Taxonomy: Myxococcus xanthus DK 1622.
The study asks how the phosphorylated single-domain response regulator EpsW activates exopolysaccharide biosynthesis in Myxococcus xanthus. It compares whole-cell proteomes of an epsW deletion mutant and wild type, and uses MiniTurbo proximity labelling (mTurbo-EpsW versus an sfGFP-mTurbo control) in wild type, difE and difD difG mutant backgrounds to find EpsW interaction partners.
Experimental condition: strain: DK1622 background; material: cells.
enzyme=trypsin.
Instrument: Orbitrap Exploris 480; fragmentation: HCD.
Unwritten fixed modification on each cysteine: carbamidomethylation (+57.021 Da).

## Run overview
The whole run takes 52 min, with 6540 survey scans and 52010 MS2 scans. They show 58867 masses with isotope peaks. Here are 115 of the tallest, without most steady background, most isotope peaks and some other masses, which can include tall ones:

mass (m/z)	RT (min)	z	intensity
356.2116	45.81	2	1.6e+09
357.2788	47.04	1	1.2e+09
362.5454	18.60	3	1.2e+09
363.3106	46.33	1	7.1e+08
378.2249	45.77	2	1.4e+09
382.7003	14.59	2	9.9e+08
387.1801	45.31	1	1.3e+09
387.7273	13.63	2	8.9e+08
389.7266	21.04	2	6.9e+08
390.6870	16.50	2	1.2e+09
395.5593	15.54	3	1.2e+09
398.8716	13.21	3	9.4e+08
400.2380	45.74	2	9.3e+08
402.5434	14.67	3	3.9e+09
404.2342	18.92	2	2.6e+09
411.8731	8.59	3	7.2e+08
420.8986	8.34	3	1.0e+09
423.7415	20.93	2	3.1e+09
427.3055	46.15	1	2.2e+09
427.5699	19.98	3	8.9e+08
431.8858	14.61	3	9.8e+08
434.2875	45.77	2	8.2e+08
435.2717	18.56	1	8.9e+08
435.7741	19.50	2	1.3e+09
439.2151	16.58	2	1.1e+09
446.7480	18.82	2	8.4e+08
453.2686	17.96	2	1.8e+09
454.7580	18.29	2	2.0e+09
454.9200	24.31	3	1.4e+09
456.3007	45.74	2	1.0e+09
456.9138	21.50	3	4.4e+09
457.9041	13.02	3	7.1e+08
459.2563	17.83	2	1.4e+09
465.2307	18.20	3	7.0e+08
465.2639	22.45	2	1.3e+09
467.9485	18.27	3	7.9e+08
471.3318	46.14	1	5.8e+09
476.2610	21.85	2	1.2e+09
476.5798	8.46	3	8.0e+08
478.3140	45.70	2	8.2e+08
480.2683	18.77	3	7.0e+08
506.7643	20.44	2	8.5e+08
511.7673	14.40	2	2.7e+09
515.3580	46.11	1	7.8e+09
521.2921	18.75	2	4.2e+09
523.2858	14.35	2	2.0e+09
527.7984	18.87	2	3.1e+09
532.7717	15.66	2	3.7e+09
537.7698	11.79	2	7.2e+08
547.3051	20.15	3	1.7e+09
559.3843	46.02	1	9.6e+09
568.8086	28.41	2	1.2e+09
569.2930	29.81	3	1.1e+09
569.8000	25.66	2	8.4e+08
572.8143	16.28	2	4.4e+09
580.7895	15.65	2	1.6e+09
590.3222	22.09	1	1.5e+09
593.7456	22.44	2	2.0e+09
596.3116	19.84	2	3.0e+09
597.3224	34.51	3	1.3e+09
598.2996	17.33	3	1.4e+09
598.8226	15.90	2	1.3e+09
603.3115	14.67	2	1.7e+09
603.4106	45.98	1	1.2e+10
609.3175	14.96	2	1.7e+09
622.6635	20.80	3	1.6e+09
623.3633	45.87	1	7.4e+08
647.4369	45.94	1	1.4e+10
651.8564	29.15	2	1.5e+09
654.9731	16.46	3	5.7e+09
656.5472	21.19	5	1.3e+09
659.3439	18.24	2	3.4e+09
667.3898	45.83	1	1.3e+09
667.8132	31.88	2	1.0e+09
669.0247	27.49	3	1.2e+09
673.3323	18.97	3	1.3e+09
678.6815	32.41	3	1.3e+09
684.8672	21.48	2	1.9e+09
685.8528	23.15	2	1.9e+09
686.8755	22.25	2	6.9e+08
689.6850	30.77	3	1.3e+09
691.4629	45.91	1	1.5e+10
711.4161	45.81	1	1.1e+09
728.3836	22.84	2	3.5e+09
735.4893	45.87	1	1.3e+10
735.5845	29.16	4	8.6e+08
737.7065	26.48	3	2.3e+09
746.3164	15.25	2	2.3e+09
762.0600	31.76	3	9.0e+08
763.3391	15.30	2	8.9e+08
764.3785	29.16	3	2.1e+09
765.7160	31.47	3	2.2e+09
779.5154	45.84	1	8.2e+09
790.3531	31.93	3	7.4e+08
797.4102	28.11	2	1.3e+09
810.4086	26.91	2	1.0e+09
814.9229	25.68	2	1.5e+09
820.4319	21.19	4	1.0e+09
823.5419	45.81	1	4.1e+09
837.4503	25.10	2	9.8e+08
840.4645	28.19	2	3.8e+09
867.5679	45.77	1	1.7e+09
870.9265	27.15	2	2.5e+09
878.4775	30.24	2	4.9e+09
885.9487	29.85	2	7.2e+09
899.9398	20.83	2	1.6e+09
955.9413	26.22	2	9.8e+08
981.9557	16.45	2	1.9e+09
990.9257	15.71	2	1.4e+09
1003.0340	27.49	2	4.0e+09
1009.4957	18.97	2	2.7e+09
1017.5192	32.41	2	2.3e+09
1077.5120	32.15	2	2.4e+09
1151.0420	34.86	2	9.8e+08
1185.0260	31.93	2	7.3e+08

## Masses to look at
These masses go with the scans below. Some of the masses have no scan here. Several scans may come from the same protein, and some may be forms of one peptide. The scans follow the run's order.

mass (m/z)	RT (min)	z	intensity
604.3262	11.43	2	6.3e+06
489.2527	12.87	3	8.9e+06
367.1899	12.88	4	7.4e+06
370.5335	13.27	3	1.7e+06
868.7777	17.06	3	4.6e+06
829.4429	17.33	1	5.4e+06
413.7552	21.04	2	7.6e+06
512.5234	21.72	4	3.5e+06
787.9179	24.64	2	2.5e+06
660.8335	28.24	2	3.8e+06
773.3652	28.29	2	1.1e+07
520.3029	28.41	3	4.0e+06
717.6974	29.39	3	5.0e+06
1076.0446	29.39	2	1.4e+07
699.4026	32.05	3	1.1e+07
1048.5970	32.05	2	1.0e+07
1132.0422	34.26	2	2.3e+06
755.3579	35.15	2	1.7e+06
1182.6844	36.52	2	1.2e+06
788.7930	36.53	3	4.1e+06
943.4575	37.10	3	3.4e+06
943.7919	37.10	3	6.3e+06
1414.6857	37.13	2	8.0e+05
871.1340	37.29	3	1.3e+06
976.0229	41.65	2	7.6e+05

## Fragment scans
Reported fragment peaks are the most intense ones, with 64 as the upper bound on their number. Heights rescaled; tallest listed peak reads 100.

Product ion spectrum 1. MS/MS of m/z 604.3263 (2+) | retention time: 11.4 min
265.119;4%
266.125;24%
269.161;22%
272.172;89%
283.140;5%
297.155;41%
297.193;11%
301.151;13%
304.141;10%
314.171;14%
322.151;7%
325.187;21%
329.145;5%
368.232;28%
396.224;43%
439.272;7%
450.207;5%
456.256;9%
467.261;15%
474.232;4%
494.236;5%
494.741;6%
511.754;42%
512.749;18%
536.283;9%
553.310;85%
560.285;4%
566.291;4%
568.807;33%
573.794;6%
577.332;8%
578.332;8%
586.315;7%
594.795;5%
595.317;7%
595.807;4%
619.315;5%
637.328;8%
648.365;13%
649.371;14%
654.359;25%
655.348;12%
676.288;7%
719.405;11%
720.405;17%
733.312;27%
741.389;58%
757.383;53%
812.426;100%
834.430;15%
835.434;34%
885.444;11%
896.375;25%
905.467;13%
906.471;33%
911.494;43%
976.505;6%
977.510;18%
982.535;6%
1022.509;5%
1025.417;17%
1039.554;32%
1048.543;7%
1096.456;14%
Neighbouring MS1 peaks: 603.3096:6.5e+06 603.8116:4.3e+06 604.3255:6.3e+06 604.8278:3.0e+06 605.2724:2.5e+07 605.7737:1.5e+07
Putative IDs:
#1 APGAVASTPPPSR - 0.99
Source protein: Uncharacterized protein (MXAN_0371, Q1DFC8)
Assignments:
ion	m/z
a4	269.161
b4	297.155
int(PGAV)	325.187
a5	368.232
b5	396.224
y4	456.256
b6	467.261
b7-H2O	536.283
y5	553.310
y12++	568.807
prec-H2O++	595.317
prec-NH3++	595.807
b8-H2O	637.328
y6	654.359
y7	741.389
y8	812.426
y9	911.494
y10	982.535
y11	1039.554
Further peaks fit a co-eluting peptide: IAEYGSDSDPR/2 at m/z 605.27, with y2 272.172, b3 314.171, y4 474.232, y6 676.288, y7 733.312, y8 896.375, y9 1025.417, y10 1096.456

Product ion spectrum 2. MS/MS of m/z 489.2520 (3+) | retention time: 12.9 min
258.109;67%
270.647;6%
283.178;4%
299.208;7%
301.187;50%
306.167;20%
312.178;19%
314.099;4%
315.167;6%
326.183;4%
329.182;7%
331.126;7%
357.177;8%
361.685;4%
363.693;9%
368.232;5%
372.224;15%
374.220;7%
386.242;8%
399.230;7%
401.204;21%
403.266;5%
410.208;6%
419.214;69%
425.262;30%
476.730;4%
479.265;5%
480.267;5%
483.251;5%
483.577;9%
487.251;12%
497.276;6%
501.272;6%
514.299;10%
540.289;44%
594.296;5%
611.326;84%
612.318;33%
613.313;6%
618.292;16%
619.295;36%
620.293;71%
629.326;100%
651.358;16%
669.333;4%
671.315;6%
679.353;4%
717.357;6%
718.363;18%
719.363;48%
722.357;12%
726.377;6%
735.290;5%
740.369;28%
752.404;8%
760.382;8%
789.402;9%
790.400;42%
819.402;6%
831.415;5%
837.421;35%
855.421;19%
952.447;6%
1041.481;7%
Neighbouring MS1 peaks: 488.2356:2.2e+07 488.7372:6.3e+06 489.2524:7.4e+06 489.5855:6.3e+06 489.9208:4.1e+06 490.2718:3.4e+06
Putative IDs:
#1 KGLSQDPEADLHR - 0.99
Source protein: DNA-binding response regulator (MXAN_5592, Q1D0U2)
Assignments:
ion	m/z
y4++	270.647
b3	299.208
y5++	306.167
y2	312.178
b6++	315.167
int(LSQ)	329.182
int(SQD)	331.126
y6-H2O++	361.685
b7++	363.693
b4-H2O	368.232
b4	386.242
y7-H2O++	410.208
y7++	419.214
y3	425.262
y8++	476.730
prec-H2O+++	483.251
prec-NH3+++	483.577
b5-NH3	497.276
b5	514.299
y4	540.289
y5-NH3	594.296
y5	611.326
b6	629.326
y12++	669.333
y6-H2O	722.357
b7	726.377
y6	740.369
y7	837.421
b8	855.421
y8	952.447
b10	1041.481
Further peaks fit a co-eluting peptide: DAAVMDAPGK/2 at m/z 487.73, with b3 258.109, y3 301.187, b4 357.177, y4 372.224, y5 487.251, y6 618.292, y7 717.357

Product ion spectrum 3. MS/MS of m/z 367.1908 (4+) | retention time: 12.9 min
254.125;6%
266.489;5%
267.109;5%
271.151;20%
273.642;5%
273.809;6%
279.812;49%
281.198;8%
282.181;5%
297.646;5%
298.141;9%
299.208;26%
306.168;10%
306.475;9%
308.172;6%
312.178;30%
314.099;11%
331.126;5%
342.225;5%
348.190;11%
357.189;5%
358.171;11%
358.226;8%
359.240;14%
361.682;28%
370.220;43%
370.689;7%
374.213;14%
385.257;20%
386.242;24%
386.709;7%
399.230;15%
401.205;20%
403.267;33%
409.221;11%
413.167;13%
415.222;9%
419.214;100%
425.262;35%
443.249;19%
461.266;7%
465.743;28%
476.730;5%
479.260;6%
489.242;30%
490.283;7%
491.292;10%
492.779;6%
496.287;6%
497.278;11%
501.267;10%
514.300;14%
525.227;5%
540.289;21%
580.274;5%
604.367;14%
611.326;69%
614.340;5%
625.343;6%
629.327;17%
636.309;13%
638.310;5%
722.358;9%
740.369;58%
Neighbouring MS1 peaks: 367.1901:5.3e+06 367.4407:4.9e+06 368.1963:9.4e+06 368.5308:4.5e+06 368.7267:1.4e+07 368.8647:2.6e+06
Same neutral mass as scan 2, in a different charge state and at about the same time. Shared peaks include that scan's y2, y3, y4, y5, y5++, y6, y7++ and y8++.
Putative IDs:
#1 KGLSQDPEADLHR - 0.99
Source protein: DNA-binding response regulator (MXAN_5592, Q1D0U2)
Assignments:
ion	m/z
y7+++	279.812
b3-H2O	281.198
b3-NH3	282.181
int(PEA)	298.141
b3	299.208
y5++	306.168
y2	312.178
int(SQD)	331.126
y6-H2O++	361.682
y6++	370.689
b4	386.242
int(DPEA)	413.167
y7++	419.214
y3	425.262
y8++	476.730
b5-H2O	496.287
b5-NH3	497.278
b5	514.300
y4	540.289
y5	611.326
b6	629.327
y6-H2O	722.358
y6	740.369

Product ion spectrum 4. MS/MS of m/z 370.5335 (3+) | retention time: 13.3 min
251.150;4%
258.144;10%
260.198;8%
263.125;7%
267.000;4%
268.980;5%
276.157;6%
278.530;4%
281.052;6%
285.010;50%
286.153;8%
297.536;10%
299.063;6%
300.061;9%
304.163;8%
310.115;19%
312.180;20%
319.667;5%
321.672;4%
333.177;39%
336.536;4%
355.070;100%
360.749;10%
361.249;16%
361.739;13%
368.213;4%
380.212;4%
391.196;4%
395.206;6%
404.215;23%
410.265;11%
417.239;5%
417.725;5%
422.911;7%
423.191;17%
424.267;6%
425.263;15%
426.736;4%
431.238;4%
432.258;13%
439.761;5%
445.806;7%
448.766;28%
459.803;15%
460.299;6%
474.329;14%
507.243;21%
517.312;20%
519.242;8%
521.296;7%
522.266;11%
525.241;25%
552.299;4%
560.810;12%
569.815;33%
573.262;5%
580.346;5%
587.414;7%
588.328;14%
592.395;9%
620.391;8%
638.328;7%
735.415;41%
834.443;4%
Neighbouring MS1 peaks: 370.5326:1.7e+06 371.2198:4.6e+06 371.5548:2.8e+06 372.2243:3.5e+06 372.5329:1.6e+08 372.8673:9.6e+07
Putative IDs:
#1 GHDIVYIHR - 0.90
Source protein: Glycosyl transferase, group 2 (MXAN_5740, Q1D0E6)
Assignments:
ion	m/z
y4-NH3++	286.153
b3	310.115
y2	312.180
a4	395.206
b4	423.191
y3	425.263
b5	522.266
y4	588.328
Further peaks fit a co-eluting peptide: SKGDHIITLK/3 at m/z 371.22, with y2 260.198, y4 474.329, b5 525.241, y5 587.414, b6 638.328

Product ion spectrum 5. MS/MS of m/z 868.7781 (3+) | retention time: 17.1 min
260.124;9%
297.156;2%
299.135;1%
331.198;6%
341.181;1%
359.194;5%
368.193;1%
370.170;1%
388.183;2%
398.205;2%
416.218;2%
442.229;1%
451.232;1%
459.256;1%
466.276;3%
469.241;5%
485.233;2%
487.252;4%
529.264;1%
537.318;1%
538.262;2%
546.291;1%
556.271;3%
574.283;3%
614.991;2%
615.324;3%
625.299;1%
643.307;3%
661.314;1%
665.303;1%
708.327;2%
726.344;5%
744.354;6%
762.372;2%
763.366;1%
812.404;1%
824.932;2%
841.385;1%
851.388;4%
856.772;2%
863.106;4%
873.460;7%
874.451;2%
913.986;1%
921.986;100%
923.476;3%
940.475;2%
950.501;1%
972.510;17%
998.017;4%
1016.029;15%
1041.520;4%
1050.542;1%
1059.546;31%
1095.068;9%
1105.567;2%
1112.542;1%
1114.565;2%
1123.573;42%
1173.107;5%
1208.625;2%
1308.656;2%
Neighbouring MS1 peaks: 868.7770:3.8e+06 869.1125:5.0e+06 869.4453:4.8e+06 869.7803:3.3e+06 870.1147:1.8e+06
Putative IDs:
#1 TSAVGASSTPPPSRPVATGAGSMAPPPR - 0.99
Source protein: Uncharacterized protein (MXAN_0371, Q1DFC8)
Assignments:
ion	m/z
b3	260.124
a4	331.198
b4-H2O	341.181
b4	359.194
b5-H2O	398.205
b5	416.218
y9++	442.229
a6	459.256
y4	466.276
b6-H2O	469.241
b6	487.252
y5	537.318
a7	546.291
b7-H2O	556.271
b7	574.283
b8-H2O	643.307
b8	661.314
b9-H2O	744.354
b9	762.372
y8	812.404
y17++	824.932
prec-NH3+++	863.106
y18++	873.460
y19++	921.986
y10	940.475
y20++	972.510
y21++	1016.029
y11	1041.520
y22-H2O++	1050.542
y22++	1059.546
y23++	1095.068
y12	1112.542
y24-H2O++	1114.565
y24++	1123.573
y25++	1173.107
y26++	1208.625
y14	1308.656

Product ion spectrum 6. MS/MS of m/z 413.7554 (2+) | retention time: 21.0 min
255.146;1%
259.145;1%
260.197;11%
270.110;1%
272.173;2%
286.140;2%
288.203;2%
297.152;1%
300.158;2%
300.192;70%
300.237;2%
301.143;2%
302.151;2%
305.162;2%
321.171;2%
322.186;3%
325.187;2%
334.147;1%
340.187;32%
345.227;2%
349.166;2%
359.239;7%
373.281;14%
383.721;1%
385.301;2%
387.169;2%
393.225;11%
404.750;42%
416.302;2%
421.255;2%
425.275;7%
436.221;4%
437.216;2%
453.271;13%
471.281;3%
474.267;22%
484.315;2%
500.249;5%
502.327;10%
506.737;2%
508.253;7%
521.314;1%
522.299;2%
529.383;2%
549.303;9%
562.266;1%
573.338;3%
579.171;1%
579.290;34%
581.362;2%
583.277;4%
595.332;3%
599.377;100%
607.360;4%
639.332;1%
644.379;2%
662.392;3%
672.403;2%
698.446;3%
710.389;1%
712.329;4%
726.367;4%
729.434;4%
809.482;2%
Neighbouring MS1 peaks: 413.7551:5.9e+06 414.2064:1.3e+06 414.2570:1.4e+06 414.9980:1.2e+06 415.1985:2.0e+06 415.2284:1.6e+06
Putative IDs:
#1 QVPELLK - 0.50
#2 QVPELIK - 0.50
These differ only by I and L, which have the same mass.
Source protein: Uncharacterized protein (MXAN_0371, Q1DFC8)
Assignments, taking the likeliest candidate:
ion	m/z
y2	260.197
y5++	300.192
b3	325.187
int(PEL)	340.187
y3	373.281
prec-H2O++	404.750
b4-H2O	436.221
int(PELL)	453.271
y4-H2O	484.315
y4	502.327
b5-H2O	549.303
y5-H2O	581.362
y5	599.377
b6-H2O	662.392
y6	698.446

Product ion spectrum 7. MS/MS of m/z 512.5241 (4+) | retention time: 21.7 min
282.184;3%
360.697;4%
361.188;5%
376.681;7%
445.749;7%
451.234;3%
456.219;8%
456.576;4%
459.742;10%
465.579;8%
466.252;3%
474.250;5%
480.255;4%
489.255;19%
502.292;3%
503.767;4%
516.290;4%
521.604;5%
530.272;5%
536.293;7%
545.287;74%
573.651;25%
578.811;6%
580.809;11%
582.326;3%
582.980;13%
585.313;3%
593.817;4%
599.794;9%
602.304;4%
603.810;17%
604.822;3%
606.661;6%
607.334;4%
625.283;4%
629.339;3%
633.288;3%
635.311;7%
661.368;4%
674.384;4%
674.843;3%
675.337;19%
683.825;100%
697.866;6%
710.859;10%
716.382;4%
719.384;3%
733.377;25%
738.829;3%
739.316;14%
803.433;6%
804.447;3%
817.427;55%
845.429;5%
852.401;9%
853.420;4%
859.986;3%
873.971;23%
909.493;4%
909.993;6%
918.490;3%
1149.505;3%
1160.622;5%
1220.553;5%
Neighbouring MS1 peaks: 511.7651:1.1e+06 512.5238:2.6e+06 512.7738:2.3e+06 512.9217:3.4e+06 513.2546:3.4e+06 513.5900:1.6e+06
Putative IDs: unassigned

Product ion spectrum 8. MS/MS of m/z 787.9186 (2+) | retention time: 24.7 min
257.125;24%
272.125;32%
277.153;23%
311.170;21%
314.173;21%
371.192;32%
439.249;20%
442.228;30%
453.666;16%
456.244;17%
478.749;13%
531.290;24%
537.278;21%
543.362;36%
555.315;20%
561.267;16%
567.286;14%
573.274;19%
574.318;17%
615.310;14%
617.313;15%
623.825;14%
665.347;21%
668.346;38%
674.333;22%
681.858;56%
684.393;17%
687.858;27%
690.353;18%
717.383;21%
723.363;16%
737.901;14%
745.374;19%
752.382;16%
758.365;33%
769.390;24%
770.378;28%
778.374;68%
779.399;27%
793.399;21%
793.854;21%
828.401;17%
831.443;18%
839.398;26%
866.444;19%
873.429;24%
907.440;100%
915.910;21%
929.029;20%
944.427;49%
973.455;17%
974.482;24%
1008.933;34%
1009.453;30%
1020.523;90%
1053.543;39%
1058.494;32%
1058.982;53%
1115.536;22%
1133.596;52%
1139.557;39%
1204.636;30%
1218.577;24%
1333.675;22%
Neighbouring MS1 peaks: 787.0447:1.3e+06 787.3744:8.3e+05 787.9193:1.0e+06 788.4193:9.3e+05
Putative IDs:
#1 AVAEALLNQQSGFAR - 0.99
Source protein: Glycosyl transferase, group 2 (MXAN_5740, Q1D0E6)
Assignments:
ion	m/z
int(AEA)	272.125
int(EAL)	314.173
b4	371.192
b5	442.228
y5	537.278
b6	555.315
y6	665.347
prec-NH3++	779.399
y7	793.399
y8	907.440
y9	1020.523
y10	1133.596
y11	1204.636
y12	1333.675

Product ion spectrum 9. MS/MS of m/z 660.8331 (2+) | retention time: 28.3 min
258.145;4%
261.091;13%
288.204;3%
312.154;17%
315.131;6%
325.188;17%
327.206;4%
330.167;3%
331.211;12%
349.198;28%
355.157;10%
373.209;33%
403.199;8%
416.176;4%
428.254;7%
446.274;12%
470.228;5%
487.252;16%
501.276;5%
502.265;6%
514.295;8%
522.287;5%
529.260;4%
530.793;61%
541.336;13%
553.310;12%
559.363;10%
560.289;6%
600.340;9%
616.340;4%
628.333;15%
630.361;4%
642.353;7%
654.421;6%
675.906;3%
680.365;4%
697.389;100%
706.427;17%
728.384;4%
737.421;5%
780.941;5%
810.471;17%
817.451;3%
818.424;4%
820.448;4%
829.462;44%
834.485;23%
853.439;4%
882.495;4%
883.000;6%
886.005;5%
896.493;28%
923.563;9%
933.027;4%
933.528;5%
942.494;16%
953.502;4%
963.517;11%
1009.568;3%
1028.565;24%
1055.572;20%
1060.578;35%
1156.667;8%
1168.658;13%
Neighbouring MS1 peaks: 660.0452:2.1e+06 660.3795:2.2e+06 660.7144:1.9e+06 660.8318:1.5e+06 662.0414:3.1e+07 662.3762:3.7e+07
Putative IDs:
#1 MEPEQFITAVR - 0.99
Source protein: DNA-binding response regulator (MXAN_5592, Q1D0U2)
Assignments:
ion	m/z
b2	261.091
y4	446.274
y9-NH3++	522.287
y9++	530.793
y5	559.363
y6	706.427
y7-NH3	817.451
y7	834.485
y8	963.517
y9	1060.578

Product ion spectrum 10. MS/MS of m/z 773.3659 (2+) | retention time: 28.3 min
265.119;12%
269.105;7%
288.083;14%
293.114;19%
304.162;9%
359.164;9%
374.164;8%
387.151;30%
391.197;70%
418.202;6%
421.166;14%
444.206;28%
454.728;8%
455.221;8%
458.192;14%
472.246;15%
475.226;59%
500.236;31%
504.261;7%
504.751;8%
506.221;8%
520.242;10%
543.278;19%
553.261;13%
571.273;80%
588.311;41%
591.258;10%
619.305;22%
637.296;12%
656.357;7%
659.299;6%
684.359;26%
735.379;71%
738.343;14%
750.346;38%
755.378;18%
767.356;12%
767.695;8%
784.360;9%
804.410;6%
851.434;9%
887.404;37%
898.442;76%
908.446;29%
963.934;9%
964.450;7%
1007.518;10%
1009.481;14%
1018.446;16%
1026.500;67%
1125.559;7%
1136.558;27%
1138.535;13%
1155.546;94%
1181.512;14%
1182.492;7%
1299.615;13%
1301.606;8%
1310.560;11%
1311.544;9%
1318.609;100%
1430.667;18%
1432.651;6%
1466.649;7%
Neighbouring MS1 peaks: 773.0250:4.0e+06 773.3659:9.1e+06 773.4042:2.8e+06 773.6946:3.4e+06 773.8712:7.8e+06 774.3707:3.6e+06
Putative IDs:
#1 NLYEQYFLGNER - 0.90
Source protein: Uncharacterized protein (MXAN_0371, Q1DFC8)
Assignments:
ion	m/z
int(YE-CO)	265.119
int(YE)	293.114
y2	304.162
b3	391.197
y3	418.202
y4	475.226
y8-H2O++	504.751
b4	520.242
y5	588.311
y6	735.379
y7	898.442
y8-NH3	1009.481
y8	1026.500
y9	1155.546
y10	1318.609

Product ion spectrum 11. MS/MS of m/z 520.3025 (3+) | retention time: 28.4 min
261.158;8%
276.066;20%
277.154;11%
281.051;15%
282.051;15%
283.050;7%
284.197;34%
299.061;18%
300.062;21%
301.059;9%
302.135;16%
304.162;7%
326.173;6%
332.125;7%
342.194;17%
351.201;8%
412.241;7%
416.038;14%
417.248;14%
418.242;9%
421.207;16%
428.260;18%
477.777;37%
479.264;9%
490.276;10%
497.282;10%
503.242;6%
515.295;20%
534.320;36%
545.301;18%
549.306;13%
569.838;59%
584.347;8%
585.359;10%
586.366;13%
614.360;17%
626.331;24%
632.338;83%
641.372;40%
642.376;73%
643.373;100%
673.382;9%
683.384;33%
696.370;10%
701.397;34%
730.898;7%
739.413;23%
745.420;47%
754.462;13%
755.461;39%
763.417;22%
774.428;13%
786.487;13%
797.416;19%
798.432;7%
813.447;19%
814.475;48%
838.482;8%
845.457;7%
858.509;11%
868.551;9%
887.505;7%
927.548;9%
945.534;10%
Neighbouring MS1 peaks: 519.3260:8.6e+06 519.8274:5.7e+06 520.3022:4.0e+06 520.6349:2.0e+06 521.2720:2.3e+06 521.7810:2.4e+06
Putative IDs:
#1 RTGLSVSLLSQIER - 0.99
Source protein: DNA-binding response regulator (MXAN_5592, Q1D0U2)
Assignments:
ion	m/z
y2	304.162
b7-H2O++	342.194
b7++	351.201
y3	417.248
b4	428.260
b5-H2O	497.282
b5	515.295
y4	545.301
a6	586.366
b6	614.360
y5	632.338
y12-H2O++	642.376
b7-H2O	683.384
b7	701.397
y6	745.420
a8	786.487
b8	814.475
y7	858.509
b9	927.548
y8	945.534

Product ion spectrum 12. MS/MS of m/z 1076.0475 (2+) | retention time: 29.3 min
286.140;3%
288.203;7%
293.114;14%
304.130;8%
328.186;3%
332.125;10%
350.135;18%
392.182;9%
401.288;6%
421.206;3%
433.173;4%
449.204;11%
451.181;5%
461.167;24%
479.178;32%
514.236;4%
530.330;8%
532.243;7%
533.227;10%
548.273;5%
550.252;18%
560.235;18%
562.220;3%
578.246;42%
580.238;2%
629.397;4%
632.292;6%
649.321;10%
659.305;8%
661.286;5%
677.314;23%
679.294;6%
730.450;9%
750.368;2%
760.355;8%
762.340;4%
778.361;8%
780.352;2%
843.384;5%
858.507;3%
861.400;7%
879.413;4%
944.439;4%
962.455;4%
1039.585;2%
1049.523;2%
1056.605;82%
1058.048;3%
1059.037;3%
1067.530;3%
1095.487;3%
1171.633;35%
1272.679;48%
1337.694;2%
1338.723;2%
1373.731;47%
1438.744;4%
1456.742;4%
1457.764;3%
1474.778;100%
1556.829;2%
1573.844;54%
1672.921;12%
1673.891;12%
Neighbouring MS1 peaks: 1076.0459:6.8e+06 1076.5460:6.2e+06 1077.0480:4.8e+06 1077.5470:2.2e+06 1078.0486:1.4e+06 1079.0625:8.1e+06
Putative IDs:
#1 EGYEVVTTTDPTQTVEILR - 0.99
Source protein: DNA-binding response regulator (MXAN_5592, Q1D0U2)
Assignments:
ion	m/z
y2	288.203
int(YE)	293.114
int(EVV)	328.186
b3-H2O	332.125
b3	350.135
int(YEV)	392.182
y3	401.288
int(GYEV)	449.204
a4	451.181
b4-H2O	461.167
b4	479.178
y4	530.330
a5	550.252
b5-H2O	560.235
b5	578.246
y5	629.397
a6	649.321
b6-H2O	659.305
b6	677.314
y6	730.450
a7	750.368
b7-H2O	760.355
b7	778.361
y7	858.507
b8-H2O	861.400
b8	879.413
b9-H2O	962.455
y9-NH3	1039.585
y9	1056.605
prec-NH3++	1067.530
b10	1095.487
y10	1171.633
y11	1272.679
y12	1373.731
y13	1474.778
y14-NH3	1556.829
y14	1573.844
y15	1672.921

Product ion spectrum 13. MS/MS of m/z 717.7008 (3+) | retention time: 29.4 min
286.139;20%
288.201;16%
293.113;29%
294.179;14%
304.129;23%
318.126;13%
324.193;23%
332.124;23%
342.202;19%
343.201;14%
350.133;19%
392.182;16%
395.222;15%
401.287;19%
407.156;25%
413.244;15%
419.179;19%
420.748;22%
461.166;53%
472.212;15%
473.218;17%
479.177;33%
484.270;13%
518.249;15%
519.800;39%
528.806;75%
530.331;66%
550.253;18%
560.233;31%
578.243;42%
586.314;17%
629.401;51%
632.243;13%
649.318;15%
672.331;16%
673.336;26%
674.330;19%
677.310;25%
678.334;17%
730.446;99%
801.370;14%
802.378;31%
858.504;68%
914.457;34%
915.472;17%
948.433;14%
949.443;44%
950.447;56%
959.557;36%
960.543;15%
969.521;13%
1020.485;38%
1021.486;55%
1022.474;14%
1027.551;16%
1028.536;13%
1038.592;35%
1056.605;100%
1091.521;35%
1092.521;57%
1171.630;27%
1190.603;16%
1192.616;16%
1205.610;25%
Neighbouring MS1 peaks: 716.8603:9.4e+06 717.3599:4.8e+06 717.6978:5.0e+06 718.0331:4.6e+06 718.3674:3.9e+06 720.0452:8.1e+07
Same neutral mass as scan 12, in a different charge state and at about the same time. Shared peaks include scan 12's y2, y3, y4, y5, y6, y7, y9 and y10.
Putative IDs:
#1 EGYEVVTTTDPTQTVEILR - 0.99
Source protein: DNA-binding response regulator (MXAN_5592, Q1D0U2)
Assignments:
ion	m/z
y2	288.201
int(YE)	293.113
b3-H2O	332.124
b3	350.133
int(YEV)	392.182
y3	401.287
int(TTTD)	419.179
y7-H2O++	420.748
b4-H2O	461.166
b4	479.177
y9-H2O++	519.800
y9++	528.806
y4	530.331
a5	550.253
b5-H2O	560.233
b5	578.243
y10++	586.314
y5	629.401
a6	649.318
b6	677.310
y6	730.446
y7	858.504
y8	959.557
y9-H2O	1038.592
y9	1056.605
y10	1171.630
Further peaks fit a co-eluting peptide: EVIAAFESLSTAGH/2 at m/z 716.36, with b3 342.202, y5 472.212, y7 672.331, y8 801.370

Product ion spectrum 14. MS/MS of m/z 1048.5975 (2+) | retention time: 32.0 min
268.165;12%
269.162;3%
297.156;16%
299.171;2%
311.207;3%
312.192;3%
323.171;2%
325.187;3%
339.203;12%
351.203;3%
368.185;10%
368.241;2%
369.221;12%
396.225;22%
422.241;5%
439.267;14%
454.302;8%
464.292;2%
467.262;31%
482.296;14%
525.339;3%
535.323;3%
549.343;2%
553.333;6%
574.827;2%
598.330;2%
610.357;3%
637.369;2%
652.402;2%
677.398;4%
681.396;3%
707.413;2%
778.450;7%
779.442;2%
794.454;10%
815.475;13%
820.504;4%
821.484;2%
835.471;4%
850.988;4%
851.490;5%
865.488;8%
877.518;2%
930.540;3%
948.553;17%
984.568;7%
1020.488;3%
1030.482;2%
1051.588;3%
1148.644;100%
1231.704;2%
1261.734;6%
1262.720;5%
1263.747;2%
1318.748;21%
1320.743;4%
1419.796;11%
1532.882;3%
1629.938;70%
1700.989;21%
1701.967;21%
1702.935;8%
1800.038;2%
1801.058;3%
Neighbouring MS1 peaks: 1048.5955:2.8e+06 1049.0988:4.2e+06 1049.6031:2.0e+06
Putative IDs:
#1 GAPAVAPLTGIPSVAPVAGTPPR - 0.99
Source protein: Uncharacterized protein (MXAN_0371, Q1DFC8)
Assignments:
ion	m/z
int(PAV)	268.165
a4	269.162
b4	297.156
int(PLT)	312.192
int(PVAG)	325.187
int(APAV)	339.203
y3	369.221
b5	396.225
a6	439.267
b6	467.262
int(PLTGI)	482.296
int(PAVAPL)	549.343
y12++	574.827
y6	598.330
b8	677.398
b9	778.450
y8	794.454
y17++	815.475
b10	835.471
y18++	850.988
y18++ M+1	851.490
y9	865.488
b11-H2O	930.540
b11	948.553
y21++	984.568
y11	1051.588
y12	1148.644
b14	1231.704
y13	1261.734
y14	1318.748
y15	1419.796
y16	1532.882
y17	1629.938
y18	1700.989
y19	1800.038

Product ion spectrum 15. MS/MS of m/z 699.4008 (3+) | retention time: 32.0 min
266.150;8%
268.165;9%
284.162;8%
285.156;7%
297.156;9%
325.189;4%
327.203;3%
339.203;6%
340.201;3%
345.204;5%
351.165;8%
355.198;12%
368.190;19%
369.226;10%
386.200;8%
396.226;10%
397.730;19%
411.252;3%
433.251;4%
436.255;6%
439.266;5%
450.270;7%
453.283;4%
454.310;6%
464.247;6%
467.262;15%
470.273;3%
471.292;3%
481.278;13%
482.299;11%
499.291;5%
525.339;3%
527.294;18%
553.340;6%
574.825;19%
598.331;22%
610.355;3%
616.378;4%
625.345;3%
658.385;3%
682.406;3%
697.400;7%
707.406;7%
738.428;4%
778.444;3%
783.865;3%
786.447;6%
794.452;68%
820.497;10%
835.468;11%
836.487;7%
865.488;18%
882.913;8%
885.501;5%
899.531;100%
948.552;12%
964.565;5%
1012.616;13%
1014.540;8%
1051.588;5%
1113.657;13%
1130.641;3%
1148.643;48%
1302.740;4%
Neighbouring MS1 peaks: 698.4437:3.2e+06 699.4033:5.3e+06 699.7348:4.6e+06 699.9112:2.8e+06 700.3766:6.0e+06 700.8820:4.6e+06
Same neutral mass as scan 14, at another charge and at about the same time. Shared peaks include that scan's b11, y3, y6, y8, y9, y11, y12 and y12++.
Putative IDs:
#1 GAPAVAPLTGIPSVAPVAGTPPR - 0.99
Source protein: Uncharacterized protein (MXAN_0371, Q1DFC8)
Assignments:
ion	m/z
int(PSV-H2O)	266.150
int(PAV)	268.165
int(PSV)	284.162
b4	297.156
int(PVAG)	325.189
int(APAV)	339.203
y7-H2O++	340.201
int(GIPS)	355.198
y3	369.226
b5	396.226
y8++	397.730
y9++	433.251
int(PAVAP)	436.255
a6	439.266
b6	467.262
y4	470.273
int(PLTGI)	482.299
y5	527.294
y12++	574.825
y6	598.331
y7	697.400
b9	778.444
y8	794.452
b10	835.468
y9	865.488
b11	948.552
y10	964.565
y11	1051.588
y12-H2O	1130.641
y12	1148.643
b15	1302.740
Further peaks fit a co-eluting peptide: TGDNLLQQLELR/2 at m/z 700.38, with y5 658.385, y6 786.447, y7 899.531, y8 1012.616

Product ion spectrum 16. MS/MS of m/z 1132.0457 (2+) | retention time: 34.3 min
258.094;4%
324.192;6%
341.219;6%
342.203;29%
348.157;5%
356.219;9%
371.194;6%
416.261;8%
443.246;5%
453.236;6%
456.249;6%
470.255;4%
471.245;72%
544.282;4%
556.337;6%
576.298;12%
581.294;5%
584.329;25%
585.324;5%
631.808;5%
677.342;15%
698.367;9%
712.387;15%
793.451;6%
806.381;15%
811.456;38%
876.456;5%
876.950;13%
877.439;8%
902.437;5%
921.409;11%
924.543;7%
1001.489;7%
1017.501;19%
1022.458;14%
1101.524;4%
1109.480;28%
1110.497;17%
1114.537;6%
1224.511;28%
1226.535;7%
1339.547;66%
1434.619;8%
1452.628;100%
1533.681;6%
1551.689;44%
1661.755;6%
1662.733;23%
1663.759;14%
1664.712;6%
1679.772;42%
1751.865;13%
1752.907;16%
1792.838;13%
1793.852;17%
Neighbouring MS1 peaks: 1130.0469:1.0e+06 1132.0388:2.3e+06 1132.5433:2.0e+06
Putative IDs:
#1 DLLEIQVLDDSTDETCGIAR - 0.99
Source protein: Glycosyl transferase, group 2 (MXAN_5740, Q1D0E6)
Assignments:
ion	m/z
b3-H2O	324.192
int(IQV)	341.219
b3	342.203
int(LLE)	356.219
int(EIQ)	371.194
y4	416.261
b4-H2O	453.236
int(QVLD)	456.249
b4	471.245
a5	556.337
y5	576.298
b5	584.329
y6	677.342
b6	712.387
b7-H2O	793.451
y7	806.381
b7	811.456
y8	921.409
b8	924.543
y9	1022.458
y10	1109.480
y11	1224.511
y12	1339.547
y13-H2O	1434.619
y13	1452.628
y14-H2O	1533.681
y14	1551.689
y15-H2O	1661.755
y15-NH3	1662.733
y15	1679.772
y16	1792.838
y16 M+1	1793.852

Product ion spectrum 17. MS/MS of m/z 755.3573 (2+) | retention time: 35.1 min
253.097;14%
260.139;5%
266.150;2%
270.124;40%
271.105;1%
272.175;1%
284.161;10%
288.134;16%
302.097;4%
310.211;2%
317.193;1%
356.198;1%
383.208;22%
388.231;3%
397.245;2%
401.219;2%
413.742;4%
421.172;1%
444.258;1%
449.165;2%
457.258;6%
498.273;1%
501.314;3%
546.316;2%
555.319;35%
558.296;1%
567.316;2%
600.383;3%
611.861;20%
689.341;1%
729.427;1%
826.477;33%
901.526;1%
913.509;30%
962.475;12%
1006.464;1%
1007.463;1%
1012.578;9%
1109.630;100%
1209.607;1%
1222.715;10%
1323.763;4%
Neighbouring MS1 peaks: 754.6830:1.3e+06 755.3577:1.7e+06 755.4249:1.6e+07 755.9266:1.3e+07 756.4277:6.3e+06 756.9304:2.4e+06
Putative IDs:
#1 DADFVPSPDFLMR - 0.40
#2 anything else - 0.60
Source protein: Glycosyl transferase, group 2 (MXAN_5740, Q1D0E6), if the peptide is right
Assignments:
ion	m/z
b3	302.097
a4	421.172
b4	449.165
y12-NH3++	689.341
y8	962.475

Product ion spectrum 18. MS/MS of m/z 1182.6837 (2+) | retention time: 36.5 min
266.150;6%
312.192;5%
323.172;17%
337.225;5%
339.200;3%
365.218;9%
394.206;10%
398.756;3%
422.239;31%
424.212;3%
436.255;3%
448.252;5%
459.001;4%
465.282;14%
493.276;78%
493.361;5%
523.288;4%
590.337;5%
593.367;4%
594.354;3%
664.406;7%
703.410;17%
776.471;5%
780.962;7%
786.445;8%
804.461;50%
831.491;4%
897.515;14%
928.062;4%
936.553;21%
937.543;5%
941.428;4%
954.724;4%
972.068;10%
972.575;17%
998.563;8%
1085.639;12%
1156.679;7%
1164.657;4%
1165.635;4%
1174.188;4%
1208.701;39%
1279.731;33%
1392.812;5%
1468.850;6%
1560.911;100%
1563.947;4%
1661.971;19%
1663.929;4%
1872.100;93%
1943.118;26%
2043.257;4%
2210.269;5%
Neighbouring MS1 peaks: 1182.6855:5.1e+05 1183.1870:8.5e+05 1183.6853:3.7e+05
Putative IDs:
#1 GPPAVAPLTPAIAPLTPAVGSTPLR - 0.98
Source protein: Uncharacterized protein (MXAN_0371, Q1DFC8)
Assignments:
ion	m/z
int(PPA)	266.150
int(PLT)	312.192
b4	323.172
int(PAVA)	339.200
int(PPAV)	365.218
b5	422.239
int(PPAVA)	436.255
a6	465.282
b6	493.276
b7	590.337
int(PLTPAI)	593.367
b8	703.410
a9	776.471
y16++	780.962
b9-H2O	786.445
b9	804.461
y17++	831.491
y9	897.515
y19++	936.553
y20++	972.068
y20++ M+1	972.575
y10	998.563
b12	1085.639
b13	1156.679
prec-NH3++	1174.188
y12	1208.701
y13	1279.731
y14	1392.812
y16	1560.911
y17	1661.971
y19	1872.100
y20	1943.118
y23	2210.269

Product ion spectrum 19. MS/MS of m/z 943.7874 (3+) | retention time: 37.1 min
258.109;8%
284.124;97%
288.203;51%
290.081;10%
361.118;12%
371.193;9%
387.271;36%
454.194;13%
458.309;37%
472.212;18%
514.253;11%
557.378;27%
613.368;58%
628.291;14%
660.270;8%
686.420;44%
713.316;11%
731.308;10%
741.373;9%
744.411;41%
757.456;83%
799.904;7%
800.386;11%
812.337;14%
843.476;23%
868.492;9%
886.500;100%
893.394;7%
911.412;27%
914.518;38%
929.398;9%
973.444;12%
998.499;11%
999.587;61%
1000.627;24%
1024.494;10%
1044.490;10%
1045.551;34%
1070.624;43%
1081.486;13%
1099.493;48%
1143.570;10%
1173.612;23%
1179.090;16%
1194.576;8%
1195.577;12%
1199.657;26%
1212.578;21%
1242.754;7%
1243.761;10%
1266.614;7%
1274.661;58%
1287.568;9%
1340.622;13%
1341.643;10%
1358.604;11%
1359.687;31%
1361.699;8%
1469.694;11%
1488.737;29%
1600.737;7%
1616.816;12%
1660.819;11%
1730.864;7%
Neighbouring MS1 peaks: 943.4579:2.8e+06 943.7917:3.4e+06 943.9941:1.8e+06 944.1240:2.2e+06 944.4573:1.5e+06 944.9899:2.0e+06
Putative IDs:
#1 STPADPGSSEAVLQECEALEAEVAVLR selected as M+1 - 0.85
#2 anything else - 0.15
Source protein: Uncharacterized protein (MXAN_0371, Q1DFC8)
Assignments:
ion	m/z
int(QE)	258.109
int(PAD)	284.124
y2	288.203
int(EC)	290.081
int(CEA)	361.118
int(LQE)	371.193
y3	387.271
b5-H2O	454.194
y4	458.309
y5	557.378
y6	686.420
b8	713.316
y7	757.456
y14-H2O++	799.904
y14-NH3++	800.386
y8-H2O	868.492
y8	886.500
y9	999.587
y10	1070.624
b12-H2O	1081.486
b12	1099.493
y22++	1179.090
b13-H2O	1194.576
b13-H2O M+1	1195.577
y11	1199.657
b13	1212.578
b14	1340.622
y12	1359.687
b15	1469.694
y13	1488.737

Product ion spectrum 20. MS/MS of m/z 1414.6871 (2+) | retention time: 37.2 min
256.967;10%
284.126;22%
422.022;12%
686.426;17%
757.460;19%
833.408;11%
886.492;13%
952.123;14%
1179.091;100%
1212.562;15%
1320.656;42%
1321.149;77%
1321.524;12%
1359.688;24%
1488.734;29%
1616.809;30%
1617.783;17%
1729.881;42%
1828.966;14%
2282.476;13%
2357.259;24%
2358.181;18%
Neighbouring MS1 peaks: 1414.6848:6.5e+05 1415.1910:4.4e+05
Putative IDs:
#1 STPADPGSSEAVLQECEALEAEVAVLR - 0.90
Source protein: Uncharacterized protein (MXAN_0371, Q1DFC8)
Assignments:
ion	m/z
int(PAD)	284.126
y6	686.426
y7	757.460
y8	886.492
y22++	1179.091
b13	1212.562
y25++	1320.656
y25++ M+1	1321.149
y12	1359.688
y13	1488.734
y14	1616.809
y15	1729.881
y16	1828.966

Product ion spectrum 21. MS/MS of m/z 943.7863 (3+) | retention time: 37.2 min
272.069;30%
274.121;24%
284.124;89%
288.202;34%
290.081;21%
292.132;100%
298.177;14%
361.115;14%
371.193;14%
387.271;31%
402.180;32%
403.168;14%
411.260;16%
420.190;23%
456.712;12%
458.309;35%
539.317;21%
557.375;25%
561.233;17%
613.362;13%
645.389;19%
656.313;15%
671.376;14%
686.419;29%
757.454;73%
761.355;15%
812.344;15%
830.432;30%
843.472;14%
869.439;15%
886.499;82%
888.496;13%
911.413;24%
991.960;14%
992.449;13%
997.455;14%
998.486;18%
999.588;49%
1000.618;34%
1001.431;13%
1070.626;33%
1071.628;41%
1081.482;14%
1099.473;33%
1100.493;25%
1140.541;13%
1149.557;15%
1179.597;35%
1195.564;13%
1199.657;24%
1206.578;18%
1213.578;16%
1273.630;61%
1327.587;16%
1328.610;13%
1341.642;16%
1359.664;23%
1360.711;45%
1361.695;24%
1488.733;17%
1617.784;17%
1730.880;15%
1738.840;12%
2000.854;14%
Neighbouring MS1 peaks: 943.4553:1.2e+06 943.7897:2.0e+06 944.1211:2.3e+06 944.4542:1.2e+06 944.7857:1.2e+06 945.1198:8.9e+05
Relative to scan 20, this peptide measures about 0.98 Da heavier. Recurring here: scan 20's y6, y7, y8 and y13. Shifted by that mass, divided by the ion's charge: scan 20's y14 to 1617.784, y15 to 1730.880, y22++ to 1179.597.
Putative IDs:
#1 STPADPGSSEAVLQ(deam)ECEALEAEVAVLR - 0.98
Source protein: Uncharacterized protein (MXAN_0371, Q1DFC8)
Assignments:
ion	m/z
int(PAD)	284.124
y2	288.202
int(CEA)	361.115
int(AEVA)	371.193
y3	387.271
y4	458.309
y5	557.375
y6	686.419
y7	757.454
y8	886.499
y9	999.588
y10	1070.626
y10 M+1	1071.628
b12-H2O	1081.482
b12	1099.473
y22++	1179.597
y11	1199.657
b14	1341.642
y13	1488.733
y14	1617.784
y15	1730.880

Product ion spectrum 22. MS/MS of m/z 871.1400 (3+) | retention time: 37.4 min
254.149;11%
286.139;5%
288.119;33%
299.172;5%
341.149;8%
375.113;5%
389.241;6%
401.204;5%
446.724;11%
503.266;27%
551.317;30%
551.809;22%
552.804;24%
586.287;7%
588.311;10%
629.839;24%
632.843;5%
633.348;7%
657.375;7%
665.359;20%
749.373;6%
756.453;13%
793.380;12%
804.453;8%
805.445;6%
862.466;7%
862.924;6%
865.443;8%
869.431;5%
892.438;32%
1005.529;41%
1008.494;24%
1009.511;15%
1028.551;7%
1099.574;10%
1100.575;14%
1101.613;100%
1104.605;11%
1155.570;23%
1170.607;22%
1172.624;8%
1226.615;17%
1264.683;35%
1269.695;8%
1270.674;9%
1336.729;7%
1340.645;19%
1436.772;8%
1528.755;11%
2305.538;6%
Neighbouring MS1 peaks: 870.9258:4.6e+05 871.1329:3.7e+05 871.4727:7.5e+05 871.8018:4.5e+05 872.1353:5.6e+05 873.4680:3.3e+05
Putative IDs:
#1 KYDTDVAVIVATAYPTVDTAVASLK - 0.90
Source protein: DNA-binding response regulator (MXAN_5592, Q1D0U2)
Assignments:
ion	m/z
int(DVA)	286.139
int(DTA)	288.119
b8++	446.724
b9++	503.266
y11++	551.317
b10++	552.804
b11++	588.311
b12-H2O++	629.839
y12++	632.843
y12++ M+1	633.348
b13-H2O++	665.359
b7	793.380
y8	804.453
prec-NH3+++	865.443
b8	892.438
b9	1005.529
y11	1101.613
b10	1104.605
y12	1264.683
y14	1436.772

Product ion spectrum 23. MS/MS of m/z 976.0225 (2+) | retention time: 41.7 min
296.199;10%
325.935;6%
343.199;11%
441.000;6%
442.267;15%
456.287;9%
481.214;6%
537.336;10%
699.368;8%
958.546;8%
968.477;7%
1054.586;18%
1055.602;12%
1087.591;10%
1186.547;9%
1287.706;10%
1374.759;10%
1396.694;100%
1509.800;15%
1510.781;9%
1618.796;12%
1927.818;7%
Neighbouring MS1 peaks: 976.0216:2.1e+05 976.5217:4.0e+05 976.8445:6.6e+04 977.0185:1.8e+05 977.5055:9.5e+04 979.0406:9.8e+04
Putative IDs:
#1 VTIQLPIFNEMYVVER - 0.60
#2 anything else - 0.40
Source protein: Glycosyl transferase, group 2 (MXAN_5740, Q1D0E6), if the peptide is right
Assignments:
ion	m/z
b3-H2O	296.199
int(TIQ)	343.199
b4	442.267
b5-H2O	537.336
y9	1186.547
y11	1396.694
y12	1509.800

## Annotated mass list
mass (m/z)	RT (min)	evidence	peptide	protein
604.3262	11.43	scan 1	APGAVASTPPPSR	Uncharacterized protein (Q1DFC8)
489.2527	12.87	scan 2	KGLSQDPEADLHR	DNA-binding response regulator (Q1D0U2)
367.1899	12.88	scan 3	KGLSQDPEADLHR	DNA-binding response regulator (Q1D0U2)
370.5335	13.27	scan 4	GHDIVYIHR	Glycosyl transferase, group 2 (Q1D0E6)
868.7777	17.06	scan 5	TSAVGASSTPPPSRPVATGAGSMAPPPR	Uncharacterized protein (Q1DFC8)
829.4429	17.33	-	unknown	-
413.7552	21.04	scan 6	QVPELLK (I or L uncertain)	Uncharacterized protein (Q1DFC8)
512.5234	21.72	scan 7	unknown	-
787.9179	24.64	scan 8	AVAEALLNQQSGFAR	Glycosyl transferase, group 2 (Q1D0E6)
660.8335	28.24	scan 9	MEPEQFITAVR	DNA-binding response regulator (Q1D0U2)
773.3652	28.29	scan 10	NLYEQYFLGNER	Uncharacterized protein (Q1DFC8)
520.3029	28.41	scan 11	RTGLSVSLLSQIER	DNA-binding response regulator (Q1D0U2)
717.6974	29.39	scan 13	EGYEVVTTTDPTQTVEILR	DNA-binding response regulator (Q1D0U2)
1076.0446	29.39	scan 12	EGYEVVTTTDPTQTVEILR	DNA-binding response regulator (Q1D0U2)
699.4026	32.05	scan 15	GAPAVAPLTGIPSVAPVAGTPPR	Uncharacterized protein (Q1DFC8)
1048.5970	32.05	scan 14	GAPAVAPLTGIPSVAPVAGTPPR	Uncharacterized protein (Q1DFC8)
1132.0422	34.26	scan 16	DLLEIQVLDDSTDETCGIAR	Glycosyl transferase, group 2 (Q1D0E6)
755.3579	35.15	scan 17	DADFVPSPDFLMR (only a guess)	Glycosyl transferase, group 2 (Q1D0E6), if the peptide is right
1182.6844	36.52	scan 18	GPPAVAPLTPAIAPLTPAVGSTPLR	Uncharacterized protein (Q1DFC8)
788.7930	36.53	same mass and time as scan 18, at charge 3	GPPAVAPLTPAIAPLTPAVGSTPLR	Uncharacterized protein (Q1DFC8)
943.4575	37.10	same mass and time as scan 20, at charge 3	STPADPGSSEAVLQECEALEAEVAVLR	Uncharacterized protein (Q1DFC8)
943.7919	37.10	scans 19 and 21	STPADPGSSEAVLQ(deam)ECEALEAEVAVLR	Uncharacterized protein (Q1DFC8)
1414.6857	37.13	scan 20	STPADPGSSEAVLQECEALEAEVAVLR	Uncharacterized protein (Q1DFC8)
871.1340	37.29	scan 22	KYDTDVAVIVATAYPTVDTAVASLK	DNA-binding response regulator (Q1D0U2)
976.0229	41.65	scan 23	VTIQLPIFNEMYVVER (uncertain)	Glycosyl transferase, group 2 (Q1D0E6), if the peptide is right

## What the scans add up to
- Scans 1, 5, 6, 10, 14, 15, 18, 19, 20 and 21: 7 peptides of Uncharacterized protein (MXAN_0371, Q1DFC8). These scans cover residues 18-56, 184-231, 259-299 and 374-380 of its 405 residues.
- Scans 2, 3, 9, 11, 12, 13 and 22: 5 peptides of DNA-binding response regulator (MXAN_5592, Q1D0U2). These scans cover residues 50-68, 95-119, 130-140, 146-158 and 181-194 of its 222 residues.
- Scans 4, 8 and 16: 3 peptides of Glycosyl transferase, group 2 (MXAN_5740, Q1D0E6). These scans cover residues 81-100, 110-118 and 395-409 of its 507 residues. Scans 17 and 23 may belong here too.